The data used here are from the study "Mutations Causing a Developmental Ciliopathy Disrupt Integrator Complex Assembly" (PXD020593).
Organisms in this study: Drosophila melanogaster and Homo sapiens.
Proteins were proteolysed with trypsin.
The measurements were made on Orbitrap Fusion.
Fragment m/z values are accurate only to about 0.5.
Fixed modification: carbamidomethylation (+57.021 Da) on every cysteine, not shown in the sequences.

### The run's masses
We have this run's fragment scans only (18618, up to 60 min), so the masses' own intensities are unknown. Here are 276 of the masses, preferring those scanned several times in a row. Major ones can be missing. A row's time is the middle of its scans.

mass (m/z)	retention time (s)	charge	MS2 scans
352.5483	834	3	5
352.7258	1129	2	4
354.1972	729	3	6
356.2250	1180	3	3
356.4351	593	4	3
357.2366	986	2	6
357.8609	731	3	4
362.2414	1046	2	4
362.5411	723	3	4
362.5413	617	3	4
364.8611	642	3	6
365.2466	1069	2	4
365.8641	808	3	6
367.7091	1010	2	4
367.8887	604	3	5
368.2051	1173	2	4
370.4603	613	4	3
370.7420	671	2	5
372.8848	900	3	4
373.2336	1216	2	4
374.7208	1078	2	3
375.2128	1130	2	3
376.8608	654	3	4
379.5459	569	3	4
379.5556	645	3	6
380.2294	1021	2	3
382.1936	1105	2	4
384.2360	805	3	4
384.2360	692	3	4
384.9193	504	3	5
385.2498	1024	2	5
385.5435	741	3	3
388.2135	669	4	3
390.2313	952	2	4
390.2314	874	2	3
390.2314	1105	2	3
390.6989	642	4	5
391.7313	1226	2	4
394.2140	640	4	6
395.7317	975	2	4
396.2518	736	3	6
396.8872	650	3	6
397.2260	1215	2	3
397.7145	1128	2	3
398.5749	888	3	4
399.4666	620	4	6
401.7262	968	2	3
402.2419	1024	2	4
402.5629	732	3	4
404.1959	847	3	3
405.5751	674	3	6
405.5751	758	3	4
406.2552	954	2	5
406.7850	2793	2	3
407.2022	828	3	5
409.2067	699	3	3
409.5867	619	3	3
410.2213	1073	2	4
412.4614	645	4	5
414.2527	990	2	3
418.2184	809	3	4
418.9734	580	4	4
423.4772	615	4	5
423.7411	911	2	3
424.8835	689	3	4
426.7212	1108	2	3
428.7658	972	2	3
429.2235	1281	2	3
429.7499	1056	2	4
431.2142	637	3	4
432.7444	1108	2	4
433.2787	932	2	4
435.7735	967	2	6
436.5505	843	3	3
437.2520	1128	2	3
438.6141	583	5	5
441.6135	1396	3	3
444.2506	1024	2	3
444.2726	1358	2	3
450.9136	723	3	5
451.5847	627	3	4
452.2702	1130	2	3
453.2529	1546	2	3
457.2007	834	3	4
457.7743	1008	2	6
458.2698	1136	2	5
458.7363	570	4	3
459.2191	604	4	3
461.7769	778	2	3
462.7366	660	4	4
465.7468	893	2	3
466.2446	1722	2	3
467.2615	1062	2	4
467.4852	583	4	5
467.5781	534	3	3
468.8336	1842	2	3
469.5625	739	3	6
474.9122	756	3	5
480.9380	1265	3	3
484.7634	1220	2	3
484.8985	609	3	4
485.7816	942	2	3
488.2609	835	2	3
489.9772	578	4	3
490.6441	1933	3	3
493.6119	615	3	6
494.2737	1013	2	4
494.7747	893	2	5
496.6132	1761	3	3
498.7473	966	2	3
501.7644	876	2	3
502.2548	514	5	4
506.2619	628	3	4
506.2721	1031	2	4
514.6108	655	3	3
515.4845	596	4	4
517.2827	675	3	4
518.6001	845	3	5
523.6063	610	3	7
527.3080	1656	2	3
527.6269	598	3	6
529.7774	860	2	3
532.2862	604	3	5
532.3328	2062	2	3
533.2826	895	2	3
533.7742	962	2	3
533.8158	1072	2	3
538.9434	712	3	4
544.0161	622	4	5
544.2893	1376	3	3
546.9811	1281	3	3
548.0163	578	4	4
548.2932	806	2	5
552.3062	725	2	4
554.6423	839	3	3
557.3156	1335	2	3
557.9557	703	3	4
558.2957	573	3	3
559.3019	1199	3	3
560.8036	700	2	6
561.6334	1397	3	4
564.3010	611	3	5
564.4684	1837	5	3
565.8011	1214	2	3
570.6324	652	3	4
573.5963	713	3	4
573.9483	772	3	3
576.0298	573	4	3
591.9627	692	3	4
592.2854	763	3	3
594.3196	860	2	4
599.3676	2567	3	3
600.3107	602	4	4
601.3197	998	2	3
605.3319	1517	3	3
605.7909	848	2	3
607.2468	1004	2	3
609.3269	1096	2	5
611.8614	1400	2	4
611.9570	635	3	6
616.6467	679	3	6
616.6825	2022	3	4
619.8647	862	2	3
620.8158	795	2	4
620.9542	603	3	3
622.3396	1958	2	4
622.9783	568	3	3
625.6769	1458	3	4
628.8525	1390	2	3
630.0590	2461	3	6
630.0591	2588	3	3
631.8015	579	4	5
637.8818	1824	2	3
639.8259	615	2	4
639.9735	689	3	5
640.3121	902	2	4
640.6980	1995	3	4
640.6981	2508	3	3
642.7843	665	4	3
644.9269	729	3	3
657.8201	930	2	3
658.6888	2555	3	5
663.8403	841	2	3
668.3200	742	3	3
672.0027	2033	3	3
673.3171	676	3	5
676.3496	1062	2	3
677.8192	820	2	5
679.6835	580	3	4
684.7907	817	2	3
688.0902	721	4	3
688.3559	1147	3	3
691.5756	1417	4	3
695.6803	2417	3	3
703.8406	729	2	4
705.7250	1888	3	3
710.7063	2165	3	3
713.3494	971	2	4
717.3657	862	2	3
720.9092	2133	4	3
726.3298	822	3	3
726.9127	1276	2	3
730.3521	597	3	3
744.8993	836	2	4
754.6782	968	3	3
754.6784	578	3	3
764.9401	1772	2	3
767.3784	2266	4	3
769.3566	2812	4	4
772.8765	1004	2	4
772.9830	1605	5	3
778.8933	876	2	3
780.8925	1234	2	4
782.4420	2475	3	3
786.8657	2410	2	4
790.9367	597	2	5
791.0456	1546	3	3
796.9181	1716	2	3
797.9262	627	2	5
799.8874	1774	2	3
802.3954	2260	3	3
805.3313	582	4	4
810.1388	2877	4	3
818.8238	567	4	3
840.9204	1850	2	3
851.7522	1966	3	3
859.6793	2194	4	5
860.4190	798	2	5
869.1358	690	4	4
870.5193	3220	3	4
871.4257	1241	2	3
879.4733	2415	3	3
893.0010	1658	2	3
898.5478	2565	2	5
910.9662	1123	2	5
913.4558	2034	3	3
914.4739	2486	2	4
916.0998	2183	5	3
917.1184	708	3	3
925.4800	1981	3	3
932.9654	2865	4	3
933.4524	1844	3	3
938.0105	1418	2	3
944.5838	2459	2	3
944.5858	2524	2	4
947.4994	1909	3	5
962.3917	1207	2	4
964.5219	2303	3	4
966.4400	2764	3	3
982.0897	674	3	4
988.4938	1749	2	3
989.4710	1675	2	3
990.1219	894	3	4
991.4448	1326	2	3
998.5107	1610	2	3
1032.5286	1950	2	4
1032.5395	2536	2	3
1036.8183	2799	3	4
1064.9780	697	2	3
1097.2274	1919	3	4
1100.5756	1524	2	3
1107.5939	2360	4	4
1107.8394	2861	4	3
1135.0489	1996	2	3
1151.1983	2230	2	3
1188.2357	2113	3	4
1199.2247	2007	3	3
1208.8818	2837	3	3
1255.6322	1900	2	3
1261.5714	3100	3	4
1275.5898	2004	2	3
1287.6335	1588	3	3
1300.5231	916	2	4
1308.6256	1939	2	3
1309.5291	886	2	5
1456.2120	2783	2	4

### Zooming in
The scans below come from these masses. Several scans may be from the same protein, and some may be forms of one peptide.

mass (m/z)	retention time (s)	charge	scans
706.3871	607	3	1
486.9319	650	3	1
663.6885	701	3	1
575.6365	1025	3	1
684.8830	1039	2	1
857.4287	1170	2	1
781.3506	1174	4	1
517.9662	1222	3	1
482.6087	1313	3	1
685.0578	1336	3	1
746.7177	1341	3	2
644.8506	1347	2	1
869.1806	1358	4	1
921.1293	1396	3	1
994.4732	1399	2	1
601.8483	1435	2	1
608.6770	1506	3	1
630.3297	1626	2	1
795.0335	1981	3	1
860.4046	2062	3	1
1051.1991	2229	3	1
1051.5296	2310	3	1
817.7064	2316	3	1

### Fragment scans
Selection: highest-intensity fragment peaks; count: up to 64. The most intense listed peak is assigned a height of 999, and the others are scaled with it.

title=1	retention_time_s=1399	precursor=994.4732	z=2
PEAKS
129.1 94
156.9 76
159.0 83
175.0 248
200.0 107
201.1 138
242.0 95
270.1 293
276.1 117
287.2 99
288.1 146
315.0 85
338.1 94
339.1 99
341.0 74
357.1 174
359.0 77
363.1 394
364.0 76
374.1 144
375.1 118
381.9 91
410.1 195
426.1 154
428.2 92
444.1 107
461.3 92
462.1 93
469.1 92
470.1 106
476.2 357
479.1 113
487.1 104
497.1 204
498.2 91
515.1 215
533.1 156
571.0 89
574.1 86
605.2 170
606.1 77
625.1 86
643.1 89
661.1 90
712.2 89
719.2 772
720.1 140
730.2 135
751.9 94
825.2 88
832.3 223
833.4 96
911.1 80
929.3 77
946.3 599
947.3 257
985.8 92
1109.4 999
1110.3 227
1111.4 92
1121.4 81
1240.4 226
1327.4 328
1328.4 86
Top candidate: SSLSSAQSMYNINELSTR
ID confidence: very high, 99%
Source protein: Sterile20-like kinase, isoform B (Slik, Q9W179)
Interpreted peaks:
175.0  y1 or b2
270.1  b3-H2O
276.1  y2
288.1  b3
357.1  b4-H2O
363.1  y3
364.0  y3 isotope
375.1  b4
444.1  b5-H2O
462.1  b5
476.2  y4
515.1  b6-H2O
533.1  b6
605.2  y5
606.1  y5 isotope
643.1  b7-H2O
661.1  b7
719.2  y6
720.1  y6 isotope
730.2  b8-H2O
832.3  y7
833.4  y7 isotope
929.3  y8-NH3
946.3  y8
947.3  y8 isotope
1109.4  y9
1110.3  y9 isotope
1240.4  y10
1327.4  y11
1328.4  y11 isotope

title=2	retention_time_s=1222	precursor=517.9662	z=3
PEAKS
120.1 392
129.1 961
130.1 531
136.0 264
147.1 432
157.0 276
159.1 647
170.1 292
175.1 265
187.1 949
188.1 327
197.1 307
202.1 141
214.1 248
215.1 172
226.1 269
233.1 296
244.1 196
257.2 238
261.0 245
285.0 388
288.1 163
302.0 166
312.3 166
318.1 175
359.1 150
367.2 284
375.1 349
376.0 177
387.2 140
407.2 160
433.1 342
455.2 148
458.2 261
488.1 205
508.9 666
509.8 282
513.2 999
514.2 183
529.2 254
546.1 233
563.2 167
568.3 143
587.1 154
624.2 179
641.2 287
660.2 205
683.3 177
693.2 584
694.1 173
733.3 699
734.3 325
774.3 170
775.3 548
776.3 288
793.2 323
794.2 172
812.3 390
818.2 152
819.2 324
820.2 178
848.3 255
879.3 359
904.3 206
Top candidate: KAAALLDEVQPQLR
ID confidence: very high, 99%
Source protein: Sterile20-like kinase, isoform B (Slik, Q9W179)
Interpreted peaks:
136.0  b3²⁺
157.0  y1-H2O
175.1  y1
257.2  y4²⁺
288.1  y2
455.2  b5
513.2  y4
514.2  y4 isotope
568.3  b6
641.2  y5
683.3  b7
812.3  b8

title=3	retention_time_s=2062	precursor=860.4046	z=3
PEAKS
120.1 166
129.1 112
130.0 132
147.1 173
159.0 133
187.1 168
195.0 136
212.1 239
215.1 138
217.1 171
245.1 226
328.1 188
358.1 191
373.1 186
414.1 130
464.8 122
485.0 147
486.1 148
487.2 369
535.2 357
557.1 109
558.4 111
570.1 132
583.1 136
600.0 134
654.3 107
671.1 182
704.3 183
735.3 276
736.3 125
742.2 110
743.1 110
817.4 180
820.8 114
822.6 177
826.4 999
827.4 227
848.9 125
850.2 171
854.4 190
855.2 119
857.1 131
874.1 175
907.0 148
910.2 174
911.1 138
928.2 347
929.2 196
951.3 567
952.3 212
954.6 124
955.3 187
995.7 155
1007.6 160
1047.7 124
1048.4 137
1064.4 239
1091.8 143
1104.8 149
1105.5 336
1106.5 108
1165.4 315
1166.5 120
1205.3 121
Top candidate: NPSDADAWAPFLETLTDAEMEKK
ID confidence: very high, 99%
Source protein: GH08712p (Snr1, Q24090)
Interpreted peaks:
120.1  immonium F
130.0  y1-NH3
147.1  y1
159.0  immonium W
212.1  b2
414.1  b4
485.0  b5
535.2  y4
583.1  y10²⁺ or b6-NH3
600.0  b6
671.1  b7
704.3  y12²⁺
735.3  y6
736.3  y6 isotope
822.6  y22³⁺
826.4  y14²⁺
850.2  y7
854.4  prec-H2O³⁺
857.1  b8
928.2  b9
929.2  b9 isotope
951.3  y8
952.3  y8 isotope
1048.4  y18²⁺
1064.4  y9
1165.4  y10
1166.5  y10 isotope

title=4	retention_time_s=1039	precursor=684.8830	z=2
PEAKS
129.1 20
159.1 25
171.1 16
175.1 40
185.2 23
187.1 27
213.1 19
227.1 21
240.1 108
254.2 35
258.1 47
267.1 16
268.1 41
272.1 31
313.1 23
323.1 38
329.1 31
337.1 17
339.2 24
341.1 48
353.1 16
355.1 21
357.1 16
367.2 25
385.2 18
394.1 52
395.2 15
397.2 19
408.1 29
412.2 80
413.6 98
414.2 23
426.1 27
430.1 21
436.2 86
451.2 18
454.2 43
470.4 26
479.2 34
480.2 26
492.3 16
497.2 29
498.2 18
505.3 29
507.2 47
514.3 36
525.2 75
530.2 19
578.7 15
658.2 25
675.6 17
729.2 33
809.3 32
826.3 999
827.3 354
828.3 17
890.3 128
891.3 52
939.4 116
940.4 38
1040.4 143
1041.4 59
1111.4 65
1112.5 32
Top candidate: ASVATLPAQNQLR
ID confidence: very high, 99%
Source protein: Sterile20-like kinase, isoform B (Slik, Q9W179)
Interpreted peaks:
159.1  b2
175.1  y1
240.1  b3-H2O
258.1  b3
329.1  b4
412.2  b5-H2O
413.6  y7²⁺
430.1  b5
525.2  b6-H2O
530.2  y4
658.2  y5
729.2  y6
809.3  y7-NH3
826.3  y7
827.3  y7 isotope
939.4  y8
940.4  y8 isotope
1040.4  y9
1041.4  y9 isotope
1111.4  y10
1112.5  y10 isotope

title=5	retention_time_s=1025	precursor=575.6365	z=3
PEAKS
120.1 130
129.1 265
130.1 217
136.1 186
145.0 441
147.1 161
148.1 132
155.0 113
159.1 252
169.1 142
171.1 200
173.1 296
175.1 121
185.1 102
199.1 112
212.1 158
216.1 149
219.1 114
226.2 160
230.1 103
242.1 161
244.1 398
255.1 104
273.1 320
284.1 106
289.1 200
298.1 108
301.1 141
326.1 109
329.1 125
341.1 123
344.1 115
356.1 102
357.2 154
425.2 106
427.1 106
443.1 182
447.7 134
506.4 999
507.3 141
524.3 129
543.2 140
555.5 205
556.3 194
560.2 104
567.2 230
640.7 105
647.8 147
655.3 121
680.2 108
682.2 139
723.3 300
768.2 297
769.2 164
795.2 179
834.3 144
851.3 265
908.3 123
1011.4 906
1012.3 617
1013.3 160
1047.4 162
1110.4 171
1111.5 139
Top candidate: ATGGSAAVVPAYHGELPK
ID confidence: very high, 99%
Source protein: Cathepsin F (CtsF, Q9VN93)
Interpreted peaks:
136.1  immonium Y
145.0  a2
147.1  y1
155.0  b2-H2O
173.1  b2
212.1  b3-H2O
226.2  y2-H2O
230.1  b3
244.1  y2
356.1  b5-H2O
357.2  y3
427.1  b6-H2O
506.4  y9²⁺
543.2  y5
640.7  y12²⁺
680.2  y6
1011.4  y9
1012.3  y9 isotope
1110.4  y10
1111.5  y10 isotope

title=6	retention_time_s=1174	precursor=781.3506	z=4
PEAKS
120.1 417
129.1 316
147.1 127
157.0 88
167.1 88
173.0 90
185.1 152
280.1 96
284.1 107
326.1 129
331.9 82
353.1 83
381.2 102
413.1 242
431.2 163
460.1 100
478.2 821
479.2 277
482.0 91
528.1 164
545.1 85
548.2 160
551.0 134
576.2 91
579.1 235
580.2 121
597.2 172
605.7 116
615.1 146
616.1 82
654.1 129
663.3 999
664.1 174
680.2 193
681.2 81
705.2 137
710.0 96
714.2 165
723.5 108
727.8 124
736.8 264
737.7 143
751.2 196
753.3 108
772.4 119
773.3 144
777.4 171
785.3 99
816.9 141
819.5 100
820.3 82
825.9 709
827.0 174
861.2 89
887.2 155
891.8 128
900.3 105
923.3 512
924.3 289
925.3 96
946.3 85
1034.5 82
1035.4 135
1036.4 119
Top candidate: STHLHESSTDDDFPSLDDSLGDATTPPHK
ID confidence: very high, 99%
Source protein: Sterile20-like kinase, isoform B (Slik, Q9W179)
Interpreted peaks:
120.1  immonium F
147.1  y1
284.1  y2
326.1  b3
353.1  b6²⁺
381.2  y3
460.1  y4-H2O
478.2  y4
479.2  y4 isotope
548.2  b10²⁺ or a5
576.2  b5
579.1  y5
605.7  b11²⁺
663.3  b12²⁺
680.2  y6
681.2  y6 isotope
705.2  b6
736.8  b13²⁺
751.2  y7
777.4  y15²⁺
785.3  b14²⁺
825.9  y16²⁺
861.2  b8-H2O
923.3  y9
924.3  y9 isotope
1036.4  y10

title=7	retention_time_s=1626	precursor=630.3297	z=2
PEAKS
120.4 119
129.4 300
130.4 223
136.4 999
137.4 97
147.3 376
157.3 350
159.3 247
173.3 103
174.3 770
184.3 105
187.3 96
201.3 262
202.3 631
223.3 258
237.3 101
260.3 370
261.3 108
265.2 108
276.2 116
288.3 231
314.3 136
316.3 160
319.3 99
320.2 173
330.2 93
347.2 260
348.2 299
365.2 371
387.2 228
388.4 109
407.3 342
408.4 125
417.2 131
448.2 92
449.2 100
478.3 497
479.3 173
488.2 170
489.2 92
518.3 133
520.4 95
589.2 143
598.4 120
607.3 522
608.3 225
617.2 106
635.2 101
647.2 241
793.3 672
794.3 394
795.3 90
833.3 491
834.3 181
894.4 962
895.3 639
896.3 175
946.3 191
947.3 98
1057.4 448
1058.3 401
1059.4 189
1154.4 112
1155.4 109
Top candidate: EALLWELEEK
ID confidence: very high, 98%
Source protein: Sterile20-like kinase, isoform B (Slik, Q9W179)
Interpreted peaks:
147.3  y1
159.3  immonium W
173.3  a2
201.3  b2
276.2  y2
314.3  b3
387.2  y3-H2O
417.2  y6²⁺
518.3  y4
647.2  y5
833.3  y6
834.3  y6 isotope
946.3  y7
947.3  y7 isotope

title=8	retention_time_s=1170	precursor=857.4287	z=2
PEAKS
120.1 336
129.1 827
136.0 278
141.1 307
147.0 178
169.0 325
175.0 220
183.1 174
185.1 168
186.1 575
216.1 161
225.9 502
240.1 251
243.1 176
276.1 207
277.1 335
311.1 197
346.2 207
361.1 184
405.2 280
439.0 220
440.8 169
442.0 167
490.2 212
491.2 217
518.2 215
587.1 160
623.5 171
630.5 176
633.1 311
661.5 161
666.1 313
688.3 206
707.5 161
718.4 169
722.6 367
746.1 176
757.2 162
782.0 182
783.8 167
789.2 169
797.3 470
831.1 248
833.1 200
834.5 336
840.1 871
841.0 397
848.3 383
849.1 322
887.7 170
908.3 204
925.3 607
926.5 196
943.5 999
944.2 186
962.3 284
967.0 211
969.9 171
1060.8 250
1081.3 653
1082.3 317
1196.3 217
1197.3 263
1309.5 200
Top candidate: KFEIDGVQMTTTTSR
ID confidence: very high, 99%
Source protein: Sterile20-like kinase, isoform B (Slik, Q9W179)
Interpreted peaks:
120.1  immonium F
175.0  y1
276.1  b2
405.2  b3
490.2  a4
518.2  b4
633.1  b5
666.1  y6
789.2  b7
797.3  y7
848.3  prec-H2O²⁺
849.1  prec-NH3²⁺
925.3  y8
1081.3  y10
1082.3  y10 isotope
1196.3  y11
1309.5  y12

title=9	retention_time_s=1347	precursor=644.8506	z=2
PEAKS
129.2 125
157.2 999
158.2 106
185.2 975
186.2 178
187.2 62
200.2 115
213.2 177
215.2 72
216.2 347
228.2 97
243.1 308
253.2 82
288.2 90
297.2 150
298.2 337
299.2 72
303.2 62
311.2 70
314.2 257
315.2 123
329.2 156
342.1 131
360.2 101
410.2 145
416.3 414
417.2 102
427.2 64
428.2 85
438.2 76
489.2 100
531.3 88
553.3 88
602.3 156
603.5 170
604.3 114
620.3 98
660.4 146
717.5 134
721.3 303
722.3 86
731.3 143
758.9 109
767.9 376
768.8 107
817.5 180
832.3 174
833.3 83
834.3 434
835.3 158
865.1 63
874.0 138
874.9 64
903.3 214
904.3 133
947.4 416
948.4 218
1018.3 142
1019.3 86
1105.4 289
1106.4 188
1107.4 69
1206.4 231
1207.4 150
Top candidate: AGNVLLTMEGGVK
ID confidence: very high, 99%
Source protein: Sterile20-like kinase, isoform B (Slik, Q9W179)
Interpreted peaks:
129.2  b2 or y1-H2O
215.2  a3
228.2  y2-H2O
243.1  b3
303.2  y3
314.2  a4
342.1  b4
360.2  y4
427.2  a5
438.2  b5-NH3
489.2  y5
602.3  y6-H2O
620.3  y6
721.3  y7
722.3  y7 isotope
834.3  y8
835.3  y8 isotope
947.4  y9
948.4  y9 isotope

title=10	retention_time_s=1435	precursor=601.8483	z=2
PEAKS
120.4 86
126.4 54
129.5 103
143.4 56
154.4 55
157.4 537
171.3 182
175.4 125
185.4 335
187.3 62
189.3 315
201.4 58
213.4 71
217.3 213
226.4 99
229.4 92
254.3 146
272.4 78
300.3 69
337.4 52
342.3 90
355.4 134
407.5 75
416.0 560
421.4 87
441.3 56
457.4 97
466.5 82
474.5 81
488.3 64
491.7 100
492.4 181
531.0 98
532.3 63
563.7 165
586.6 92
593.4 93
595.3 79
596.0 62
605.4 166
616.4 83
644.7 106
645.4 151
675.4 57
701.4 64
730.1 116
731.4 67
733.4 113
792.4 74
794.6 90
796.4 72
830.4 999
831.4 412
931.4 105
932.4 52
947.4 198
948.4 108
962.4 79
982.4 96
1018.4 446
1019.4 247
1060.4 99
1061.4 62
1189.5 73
Top candidate: ALSTPQLAFVR
ID confidence: very high, 99%
Source protein: Host cell factor (Hcf, Q9V4C8)
Interpreted peaks:
157.4  a2 or y1-H2O
185.4  b2
272.4  b3
355.4  b4-H2O
416.0  y7²⁺
421.4  y3
457.4  y8-H2O²⁺
466.5  y8²⁺
492.4  y4
605.4  y5
733.4  y6
830.4  y7
831.4  y7 isotope
931.4  y8
932.4  y8 isotope
1018.4  y9
1019.4  y9 isotope

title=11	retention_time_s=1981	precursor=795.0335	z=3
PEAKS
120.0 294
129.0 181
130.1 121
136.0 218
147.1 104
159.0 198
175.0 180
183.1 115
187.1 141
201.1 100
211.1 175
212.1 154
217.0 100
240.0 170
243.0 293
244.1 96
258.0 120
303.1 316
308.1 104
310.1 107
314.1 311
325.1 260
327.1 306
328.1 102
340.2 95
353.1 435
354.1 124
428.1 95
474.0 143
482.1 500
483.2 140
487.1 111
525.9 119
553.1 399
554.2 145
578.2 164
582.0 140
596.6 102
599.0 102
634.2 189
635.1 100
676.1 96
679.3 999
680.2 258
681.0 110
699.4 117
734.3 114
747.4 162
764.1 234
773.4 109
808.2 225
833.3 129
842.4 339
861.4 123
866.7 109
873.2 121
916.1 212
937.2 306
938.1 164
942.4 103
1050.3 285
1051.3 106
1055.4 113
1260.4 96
Top candidate: [-17.0265]-QQIEAFPNDPPILEETCDQR
ID confidence: very high, 99%
Source protein: GH08712p (Snr1, Q24090)
Interpreted peaks:
120.0  immonium F
175.0  y1
240.0  b2
303.1  y2
325.1  a3
340.2  y5²⁺
353.1  b3
354.1  b3 isotope
482.1  b4
483.2  b4 isotope
525.9  y8²⁺
553.1  b5
554.2  b5 isotope
578.2  y4
679.3  y11²⁺ or y5
808.2  y6
833.3  y14-H2O²⁺
842.4  y14²⁺
916.1  y15²⁺
937.2  y7
938.1  y7 isotope
942.4  y16-H2O²⁺
1050.3  y8
1051.3  y8 isotope
1260.4  y10

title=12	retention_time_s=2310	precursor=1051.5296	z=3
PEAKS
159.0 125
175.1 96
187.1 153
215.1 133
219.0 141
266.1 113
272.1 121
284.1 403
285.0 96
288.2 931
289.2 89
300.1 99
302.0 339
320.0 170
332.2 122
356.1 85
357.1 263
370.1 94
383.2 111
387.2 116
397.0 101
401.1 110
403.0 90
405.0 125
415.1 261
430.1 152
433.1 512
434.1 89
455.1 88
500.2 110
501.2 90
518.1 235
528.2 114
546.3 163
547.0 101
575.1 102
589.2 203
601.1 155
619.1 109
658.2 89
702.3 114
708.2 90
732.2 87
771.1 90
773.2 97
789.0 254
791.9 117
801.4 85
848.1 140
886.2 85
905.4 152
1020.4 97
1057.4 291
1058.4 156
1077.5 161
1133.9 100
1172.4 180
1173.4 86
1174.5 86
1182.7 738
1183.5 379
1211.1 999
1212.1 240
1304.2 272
Top candidate: ITSMLWGPLDETIITGHDN[+0.9840]GNIAIWDIR
ID confidence: moderate, 80%
Runners-up: ITSMLWGPLDETIITGHDNGN[+0.9840]IAIWDIR, very low, 20%
Source protein: Eukaryotic translation initiation factor 3 subunit I (eIF3i, O02195)
Interpreted peaks, taking the likeliest candidate:
159.0  immonium W
175.1  y1
187.1  a2
215.1  b2
284.1  b3-H2O
288.2  y2
302.0  b3
387.2  y6²⁺
403.0  y3
405.0  a4
415.1  b4-H2O
433.1  b4
434.1  b4 isotope
528.2  b5-H2O or y14³⁺
546.3  b5
589.2  y4
702.3  y5
732.2  b6
773.2  y6
791.9  y14²⁺
886.2  b8 or y7
1020.4  y18²⁺
1057.4  y9
1058.4  y9 isotope
1077.5  y19²⁺ or b20²⁺
1133.9  y20²⁺ or b21²⁺
1172.4  y10
1173.4  y10 isotope
1182.7  y21²⁺
1211.1  y22²⁺
1304.2  y23²⁺

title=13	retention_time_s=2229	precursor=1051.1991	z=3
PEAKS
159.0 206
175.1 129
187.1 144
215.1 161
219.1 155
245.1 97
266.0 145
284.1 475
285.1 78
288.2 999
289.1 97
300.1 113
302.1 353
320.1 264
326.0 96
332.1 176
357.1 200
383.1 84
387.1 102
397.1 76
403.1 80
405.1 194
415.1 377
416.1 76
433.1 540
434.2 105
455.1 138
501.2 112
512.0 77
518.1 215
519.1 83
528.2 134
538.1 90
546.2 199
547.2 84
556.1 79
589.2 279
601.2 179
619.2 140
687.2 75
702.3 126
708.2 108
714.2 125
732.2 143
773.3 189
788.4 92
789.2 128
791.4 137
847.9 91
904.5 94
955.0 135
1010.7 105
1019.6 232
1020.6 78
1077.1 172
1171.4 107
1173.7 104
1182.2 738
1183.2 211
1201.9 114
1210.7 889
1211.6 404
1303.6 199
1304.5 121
Top candidate: ITSMLWGPLDETIITGHDNGNIAIWDIR
ID confidence: very high, 99%
Source protein: Eukaryotic translation initiation factor 3 subunit I (eIF3i, O02195)
Interpreted peaks:
159.0  immonium W
175.1  y1
187.1  a2
215.1  b2
284.1  b3-H2O
288.2  y2
302.1  b3
403.1  y3
405.1  a4
415.1  b4-H2O
416.1  b4-H2O isotope
433.1  b4
434.2  b4 isotope
528.2  b5-H2O or y14³⁺
546.2  b5
547.2  b5 isotope
589.2  y4
702.3  y5
714.2  b6-H2O
732.2  b6
773.3  y6
789.2  b7
791.4  y14²⁺
847.9  y15²⁺
904.5  y16²⁺
955.0  y17²⁺
1019.6  y18²⁺
1171.4  y10
1182.2  y21²⁺
1210.7  y22²⁺
1303.6  y23²⁺

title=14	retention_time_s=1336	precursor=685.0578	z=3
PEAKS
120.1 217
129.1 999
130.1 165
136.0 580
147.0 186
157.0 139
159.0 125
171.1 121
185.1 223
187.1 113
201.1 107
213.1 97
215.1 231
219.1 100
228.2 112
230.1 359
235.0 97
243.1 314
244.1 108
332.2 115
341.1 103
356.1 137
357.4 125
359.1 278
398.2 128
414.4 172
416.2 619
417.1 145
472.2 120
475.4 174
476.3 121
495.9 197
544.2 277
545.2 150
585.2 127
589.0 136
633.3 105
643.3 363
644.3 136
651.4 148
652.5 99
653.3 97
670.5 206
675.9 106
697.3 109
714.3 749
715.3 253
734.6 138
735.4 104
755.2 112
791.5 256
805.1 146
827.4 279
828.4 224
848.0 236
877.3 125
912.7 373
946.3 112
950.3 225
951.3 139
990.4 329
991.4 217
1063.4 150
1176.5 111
Top candidate: TKEIIEYSVYLAVKPTAK
ID confidence: very high, 99%
Source protein: Host cell factor (Hcf, Q9V4C8)
Interpreted peaks:
129.1  y1-H2O
136.0  immonium Y
147.0  y1
201.1  y2-NH3
213.1  b2-NH3
230.1  b2
341.1  b3-H2O
359.1  b3
398.2  y4-H2O
414.4  y8²⁺
416.2  y4
417.1  y4 isotope
472.2  b4
495.9  y9²⁺
544.2  y5
585.2  b5
589.0  y11²⁺
643.3  y6
644.3  y6 isotope
670.5  y12²⁺ or b11²⁺
714.3  y7 or b6
791.5  y14²⁺
827.4  y8
848.0  y15²⁺
877.3  b7
912.7  y16²⁺
990.4  y9
991.4  y9 isotope
1176.5  y11

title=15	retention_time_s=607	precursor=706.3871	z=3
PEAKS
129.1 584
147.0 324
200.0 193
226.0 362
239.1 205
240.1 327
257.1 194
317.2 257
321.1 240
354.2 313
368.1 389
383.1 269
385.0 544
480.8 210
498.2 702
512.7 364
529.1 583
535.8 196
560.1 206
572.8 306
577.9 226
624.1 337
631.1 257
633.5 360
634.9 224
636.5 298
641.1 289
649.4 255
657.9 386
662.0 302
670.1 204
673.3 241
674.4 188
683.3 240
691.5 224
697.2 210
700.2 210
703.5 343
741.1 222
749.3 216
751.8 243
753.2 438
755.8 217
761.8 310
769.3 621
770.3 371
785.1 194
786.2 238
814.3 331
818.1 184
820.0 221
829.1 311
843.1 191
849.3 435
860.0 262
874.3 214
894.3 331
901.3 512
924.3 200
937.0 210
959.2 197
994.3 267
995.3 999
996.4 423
Top candidate: KQQQQQPQQPIQKPDVAK
ID confidence: very high, 99%
Source protein: RAB6-interacting golgin (Gorab, Q8IQQ4)
Interpreted peaks:
129.1  b2²⁺ or y1-H2O
147.0  y1
200.0  y2-H2O
257.1  b2
317.2  y3
321.1  b5²⁺
385.0  b3 or b6²⁺
498.2  y9²⁺
529.1  y5
535.8  y14³⁺
641.1  b5
769.3  b6
770.3  b6 isotope
901.3  b15²⁺
994.3  b8
995.3  y9 or y17²⁺

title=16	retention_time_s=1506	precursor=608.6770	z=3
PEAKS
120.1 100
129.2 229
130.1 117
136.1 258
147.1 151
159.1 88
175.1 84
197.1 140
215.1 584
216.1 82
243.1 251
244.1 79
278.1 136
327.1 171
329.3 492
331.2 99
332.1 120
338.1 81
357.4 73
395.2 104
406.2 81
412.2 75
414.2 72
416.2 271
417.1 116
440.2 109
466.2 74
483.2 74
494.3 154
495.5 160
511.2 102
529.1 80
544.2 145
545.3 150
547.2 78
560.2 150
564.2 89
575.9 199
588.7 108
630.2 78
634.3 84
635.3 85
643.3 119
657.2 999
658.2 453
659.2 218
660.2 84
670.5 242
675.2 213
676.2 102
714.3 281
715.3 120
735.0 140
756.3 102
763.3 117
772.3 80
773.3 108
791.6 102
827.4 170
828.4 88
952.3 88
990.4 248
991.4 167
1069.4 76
Compared with scan 14, the neutral mass is about 229.14 Da lighter. The peaks in common include that scan's y5, y6, y8, y8²⁺, y9, y9²⁺, y11²⁺ and y14²⁺.
Top candidate: EIIEYSVYLAVKPTAK
ID confidence: very high, 99%
Source protein: Host cell factor (Hcf, Q9V4C8)
Interpreted peaks:
136.1  immonium Y
147.1  y1
215.1  a2
243.1  b2 or b4²⁺
338.1  b3-H2O
414.2  y8²⁺
416.2  y4
495.5  y9²⁺
544.2  y5
545.3  y10²⁺
588.7  y11²⁺
630.2  b5-H2O
643.3  y6
670.5  y12²⁺
714.3  y7
715.3  y7 isotope
735.0  y13²⁺
791.6  y14²⁺
827.4  y8
828.4  y8 isotope
990.4  y9
991.4  y9 isotope

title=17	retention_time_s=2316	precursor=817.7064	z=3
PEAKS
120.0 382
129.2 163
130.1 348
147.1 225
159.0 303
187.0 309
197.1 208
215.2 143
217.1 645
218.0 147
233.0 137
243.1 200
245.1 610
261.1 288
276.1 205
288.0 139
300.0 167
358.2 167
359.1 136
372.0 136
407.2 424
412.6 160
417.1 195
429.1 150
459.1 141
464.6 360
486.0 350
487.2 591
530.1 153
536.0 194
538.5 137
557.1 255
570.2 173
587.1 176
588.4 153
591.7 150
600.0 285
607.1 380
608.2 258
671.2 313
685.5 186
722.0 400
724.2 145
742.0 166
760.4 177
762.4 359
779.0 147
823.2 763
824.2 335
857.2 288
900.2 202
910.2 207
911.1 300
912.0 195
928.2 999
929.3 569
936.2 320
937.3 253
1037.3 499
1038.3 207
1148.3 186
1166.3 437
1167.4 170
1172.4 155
Compared with scan 3, the neutral mass is about 128.09 Da lighter. Shared peaks include that scan's b6, b7, b8, b9 and y1. Moved by the same mass: scan 3's y4 to 407.2 (y3 here), y6 to 607.1 (y5 here), y7 to 722.0 (y6 here), y8 to 823.2 (y7 here), y9 to 936.2 (y8 here).
Top candidate: NPSDADAWAPFLETLTDAEMEK
ID confidence: very high, 99%
Source protein: GH08712p (Snr1, Q24090)
Interpreted peaks:
120.0  immonium F
147.1  y1
159.0  immonium W
243.1  b5²⁺
276.1  y2
407.2  y3
536.0  y4
587.1  b11²⁺
600.0  b6
607.1  y5
671.2  b7
722.0  y6
762.4  y13²⁺
823.2  y7
824.2  y7 isotope
857.2  b8
900.2  a9
910.2  b9-H2O
928.2  b9
929.3  b9 isotope
936.2  y8
1037.3  y9
1038.3  y9 isotope
1166.3  y10
1167.4  y10 isotope
1172.4  b11

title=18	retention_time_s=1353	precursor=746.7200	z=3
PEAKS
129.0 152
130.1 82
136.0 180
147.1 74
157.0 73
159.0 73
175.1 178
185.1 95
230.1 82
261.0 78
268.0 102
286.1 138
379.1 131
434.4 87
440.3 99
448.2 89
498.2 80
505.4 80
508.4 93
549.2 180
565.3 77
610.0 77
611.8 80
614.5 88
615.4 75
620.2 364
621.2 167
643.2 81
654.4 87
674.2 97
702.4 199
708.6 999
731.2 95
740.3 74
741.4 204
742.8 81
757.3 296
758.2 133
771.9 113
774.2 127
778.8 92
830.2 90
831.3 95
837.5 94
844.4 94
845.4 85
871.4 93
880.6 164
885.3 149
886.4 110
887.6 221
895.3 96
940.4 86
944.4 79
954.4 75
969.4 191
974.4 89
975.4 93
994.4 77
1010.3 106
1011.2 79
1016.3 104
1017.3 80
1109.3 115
Top candidate: DPQVRPTTDVLMQHAFINR
ID confidence: very high, 99%
Source protein: Sterile20-like kinase, isoform B (Slik, Q9W179)
Interpreted peaks:
157.0  y1-H2O
175.1  y1
379.1  y6²⁺
448.2  b8²⁺
505.4  b9²⁺
549.2  y4
565.3  y9²⁺
611.8  b11²⁺
620.2  y5
621.2  y5 isotope
708.6  y18³⁺
740.3  y6-NH3
741.4  b13²⁺
757.3  y6
758.2  y6 isotope
885.3  y7
895.3  b8
975.4  b17²⁺
1010.3  b9
1011.2  b9 isotope
1016.3  y8
1017.3  y8 isotope
1109.3  b10

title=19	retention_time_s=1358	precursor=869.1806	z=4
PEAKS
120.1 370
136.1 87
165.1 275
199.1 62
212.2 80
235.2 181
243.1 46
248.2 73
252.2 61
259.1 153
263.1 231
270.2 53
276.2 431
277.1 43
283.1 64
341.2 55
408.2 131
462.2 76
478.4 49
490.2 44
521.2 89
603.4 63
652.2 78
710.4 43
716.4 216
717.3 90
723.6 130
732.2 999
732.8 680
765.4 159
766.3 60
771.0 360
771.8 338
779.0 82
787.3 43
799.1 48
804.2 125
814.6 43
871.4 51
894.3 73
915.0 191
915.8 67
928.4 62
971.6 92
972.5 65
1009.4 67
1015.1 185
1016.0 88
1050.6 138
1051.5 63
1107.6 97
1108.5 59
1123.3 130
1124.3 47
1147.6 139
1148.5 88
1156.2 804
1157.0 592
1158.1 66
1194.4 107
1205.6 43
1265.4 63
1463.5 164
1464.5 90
Top candidate: VYVGAANQCTVPNASLSNAHVDCSNKPAIIFR
ID confidence: very high, 99%
Source protein: Host cell factor (Hcf, Q9V4C8)
Interpreted peaks:
120.1  immonium F
136.1  immonium Y
235.2  a2
263.1  b2
462.2  a5
490.2  b5
603.4  y10²⁺
710.4  y12²⁺
716.4  y6
717.3  y6 isotope
723.6  b14²⁺
732.8  y20-H2O³⁺
771.0  y21³⁺
779.0  y13²⁺
804.2  y22³⁺
871.4  y15²⁺
915.0  y16²⁺ or b18-H2O²⁺
971.6  y17²⁺
1015.1  y18²⁺
1050.6  y19²⁺
1107.6  y20²⁺
1156.2  y21²⁺
1463.5  b28²⁺

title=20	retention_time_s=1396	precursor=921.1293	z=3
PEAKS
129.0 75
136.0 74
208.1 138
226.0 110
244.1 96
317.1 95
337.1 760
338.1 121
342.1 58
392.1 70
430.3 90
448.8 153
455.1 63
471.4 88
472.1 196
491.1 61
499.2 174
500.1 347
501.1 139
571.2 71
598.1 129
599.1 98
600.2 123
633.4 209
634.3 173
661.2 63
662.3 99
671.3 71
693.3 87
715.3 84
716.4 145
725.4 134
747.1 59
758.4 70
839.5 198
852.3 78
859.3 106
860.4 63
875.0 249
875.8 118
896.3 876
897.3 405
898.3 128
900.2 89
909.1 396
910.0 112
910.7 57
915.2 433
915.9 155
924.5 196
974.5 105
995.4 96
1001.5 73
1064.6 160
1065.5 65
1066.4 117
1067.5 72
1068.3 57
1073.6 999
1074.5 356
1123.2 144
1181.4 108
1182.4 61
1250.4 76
Top candidate: QPQYVPTMPNSSHLDAVPQATPINR
ID confidence: very high, 99%
Source protein: GH08712p (Snr1, Q24090)
Interpreted peaks:
136.0  immonium Y
208.1  b2-H2O
226.0  b2
337.1  b3-NH3
448.8  y8²⁺
499.2  y4 or b4-H2O
500.1  b4-NH3
501.1  b4-NH3 isotope
600.2  y5
671.3  y6
716.4  y13²⁺ or y20³⁺
725.4  b13-H2O²⁺
839.5  b15-H2O²⁺
875.0  b16-H2O²⁺
896.3  y8
897.3  y8 isotope
900.2  y17-H2O²⁺
909.1  y17²⁺
915.2  prec-H2O³⁺
924.5  b17-H2O²⁺
974.5  y18²⁺
995.4  y9
1064.6  y20-H2O²⁺
1066.4  y10
1067.5  y10 isotope
1073.6  y20²⁺
1123.2  y21²⁺ or b21-H2O²⁺
1181.4  y11
1182.4  y11 isotope

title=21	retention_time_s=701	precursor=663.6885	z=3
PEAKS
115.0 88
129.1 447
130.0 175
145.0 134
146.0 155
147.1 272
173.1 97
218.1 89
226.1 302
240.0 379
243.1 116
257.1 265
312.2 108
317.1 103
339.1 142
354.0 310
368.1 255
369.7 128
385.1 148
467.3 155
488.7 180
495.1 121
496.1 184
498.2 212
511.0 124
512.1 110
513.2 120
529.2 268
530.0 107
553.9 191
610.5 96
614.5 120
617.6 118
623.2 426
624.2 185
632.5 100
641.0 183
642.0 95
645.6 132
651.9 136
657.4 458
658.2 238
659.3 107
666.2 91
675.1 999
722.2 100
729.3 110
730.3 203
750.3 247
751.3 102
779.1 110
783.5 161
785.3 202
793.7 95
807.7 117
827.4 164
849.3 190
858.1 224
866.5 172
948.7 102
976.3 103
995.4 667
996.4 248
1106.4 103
Relative to scan 15, the neutral mass is about 128.10 Da lighter. Shared peaks include that scan's y1, y3 and y5. Moved by the same mass: that scan's b5 to 513.2 (b4 here), b6 to 641.0 (b5 here).
Top candidate: QQQQQPQQPIQKPDVAK
ID confidence: very high, 99%
Source protein: RAB6-interacting golgin (Gorab, Q8IQQ4)
Interpreted peaks:
129.1  y1-H2O or b2²⁺
147.1  y1
218.1  y2
240.0  b2-NH3
257.1  b2
317.1  y3
368.1  b3-NH3
385.1  b3
495.1  b4-H2O
496.1  b4-NH3
498.2  y9²⁺ or b8²⁺
513.2  b4
529.2  y5
530.0  y5 isotope
623.2  b5-H2O
624.2  b5-H2O isotope
641.0  b5
642.0  b5 isotope
657.4  y6
675.1  y12²⁺
785.3  y7
849.3  b7-NH3
995.4  y9
996.4  y9 isotope

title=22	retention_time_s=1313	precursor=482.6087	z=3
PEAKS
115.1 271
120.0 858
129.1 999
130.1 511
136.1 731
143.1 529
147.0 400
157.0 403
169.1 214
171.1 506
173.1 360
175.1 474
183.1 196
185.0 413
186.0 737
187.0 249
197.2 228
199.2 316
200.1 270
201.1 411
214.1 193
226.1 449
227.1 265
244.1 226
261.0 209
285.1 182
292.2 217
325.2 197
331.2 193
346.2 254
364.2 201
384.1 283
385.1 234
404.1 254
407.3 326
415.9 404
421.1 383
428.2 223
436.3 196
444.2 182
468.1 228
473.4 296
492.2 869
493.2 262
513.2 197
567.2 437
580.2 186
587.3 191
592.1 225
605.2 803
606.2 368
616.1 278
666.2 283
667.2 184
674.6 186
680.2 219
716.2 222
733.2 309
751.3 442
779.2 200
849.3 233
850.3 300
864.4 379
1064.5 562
Against scan 10, this peptide measures about 243.12 Da heavier. Recurring here: that scan's y3, y4, y5, y6 and y7²⁺. Moved by the same mass: scan 10's b2 to 428.2 (b4 here).
Top candidate: DKALSTPQLAFVR
ID confidence: very high, 99%
Source protein: Host cell factor (Hcf, Q9V4C8)
Interpreted peaks:
120.0  immonium F
157.0  y1-H2O
175.1  y1
226.1  b2-H2O
244.1  b2
404.1  y3-NH3
415.9  y7²⁺
421.1  y3
428.2  b4
492.2  y4
493.2  y4 isotope
513.2  b10²⁺
587.3  y5-H2O or b11²⁺
605.2  y5
606.2  y5 isotope
616.1  b6
666.2  y12²⁺
733.2  y6

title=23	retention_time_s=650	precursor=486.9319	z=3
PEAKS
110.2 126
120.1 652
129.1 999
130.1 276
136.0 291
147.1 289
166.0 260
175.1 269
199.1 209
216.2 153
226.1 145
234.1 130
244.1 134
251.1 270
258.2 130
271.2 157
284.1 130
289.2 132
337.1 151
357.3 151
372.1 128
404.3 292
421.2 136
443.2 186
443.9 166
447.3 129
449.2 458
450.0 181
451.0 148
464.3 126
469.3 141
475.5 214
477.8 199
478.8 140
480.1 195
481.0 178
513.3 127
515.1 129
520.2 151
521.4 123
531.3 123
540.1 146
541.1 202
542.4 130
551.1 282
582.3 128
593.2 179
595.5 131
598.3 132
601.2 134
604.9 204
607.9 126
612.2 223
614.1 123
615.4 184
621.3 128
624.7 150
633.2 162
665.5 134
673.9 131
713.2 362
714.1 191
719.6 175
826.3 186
Top candidate: IHEGPVLTAHTQR
ID confidence: very high, 99%
Source protein: Sterile20-like kinase, isoform B (Slik, Q9W179)
Interpreted peaks:
175.1  y1
251.1  b2
357.3  y6²⁺
449.2  y12³⁺
541.1  y4
604.9  y11²⁺
612.2  y5
633.2  b6
713.2  y6
714.1  y6 isotope
826.3  y7

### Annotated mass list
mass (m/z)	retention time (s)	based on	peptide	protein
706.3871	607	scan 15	KQQQQQPQQPIQKPDVAK	Gorab
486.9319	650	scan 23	IHEGPVLTAHTQR	Slik
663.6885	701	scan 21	QQQQQPQQPIQKPDVAK	Gorab
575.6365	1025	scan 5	ATGGSAAVVPAYHGELPK	CtsF
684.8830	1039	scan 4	ASVATLPAQNQLR	Slik
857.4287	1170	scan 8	KFEIDGVQMTTTTSR	Slik
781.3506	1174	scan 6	STHLHESSTDDDFPSLDDSLGDATTPPHK	Slik
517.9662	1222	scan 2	KAAALLDEVQPQLR	Slik
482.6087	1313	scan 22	DKALSTPQLAFVR	Hcf
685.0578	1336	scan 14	TKEIIEYSVYLAVKPTAK	Hcf
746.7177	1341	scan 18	DPQVRPTTDVLMQHAFINR	Slik
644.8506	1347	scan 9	AGNVLLTMEGGVK	Slik
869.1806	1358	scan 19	VYVGAANQCTVPNASLSNAHVDCSNKPAIIFR	Hcf
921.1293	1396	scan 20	QPQYVPTMPNSSHLDAVPQATPINR	Snr1
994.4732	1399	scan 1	SSLSSAQSMYNINELSTR	Slik
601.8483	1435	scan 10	ALSTPQLAFVR	Hcf
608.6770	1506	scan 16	EIIEYSVYLAVKPTAK	Hcf
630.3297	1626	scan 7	EALLWELEEK	Slik
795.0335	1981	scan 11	[-17.0265]-QQIEAFPNDPPILEETCDQR	Snr1
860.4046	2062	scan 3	NPSDADAWAPFLETLTDAEMEKK	Snr1
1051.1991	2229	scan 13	ITSMLWGPLDETIITGHDNGNIAIWDIR	eIF3i
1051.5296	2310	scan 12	ITSMLWGPLDETIITGHDN[+0.9840]GNIAIWDIR (site uncertain)	eIF3i
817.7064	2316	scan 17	NPSDADAWAPFLETLTDAEMEK	Snr1

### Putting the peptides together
- Scans 1, 2, 4, 6, 7, 8, 9, 18 and 23: 9 peptides of Sterile20-like kinase, isoform B (Slik, Q9W179). These scans cover residues 161-173, 279-297, 633-661, 901-915, 1111-1120, 1419-1431, 1503-1515, 1537-1554 and 1568-1581 of its 1703 residues.
- Scans 3, 11, 17 and 20: 4 peptides of GH08712p (Snr1, Q24090). These scans cover residues 113-137, 227-246 and 327-349 of its 370 residues.
- Scans 10, 14, 16, 19 and 22: 5 peptides of Host cell factor (Hcf, Q9V4C8). These scans cover residues 1372-1434 of its 1500 residues.
- Scans 15 and 21: 2 peptides of RAB6-interacting golgin (Gorab, Q8IQQ4). These scans cover residues 60-77 of its 338 residues.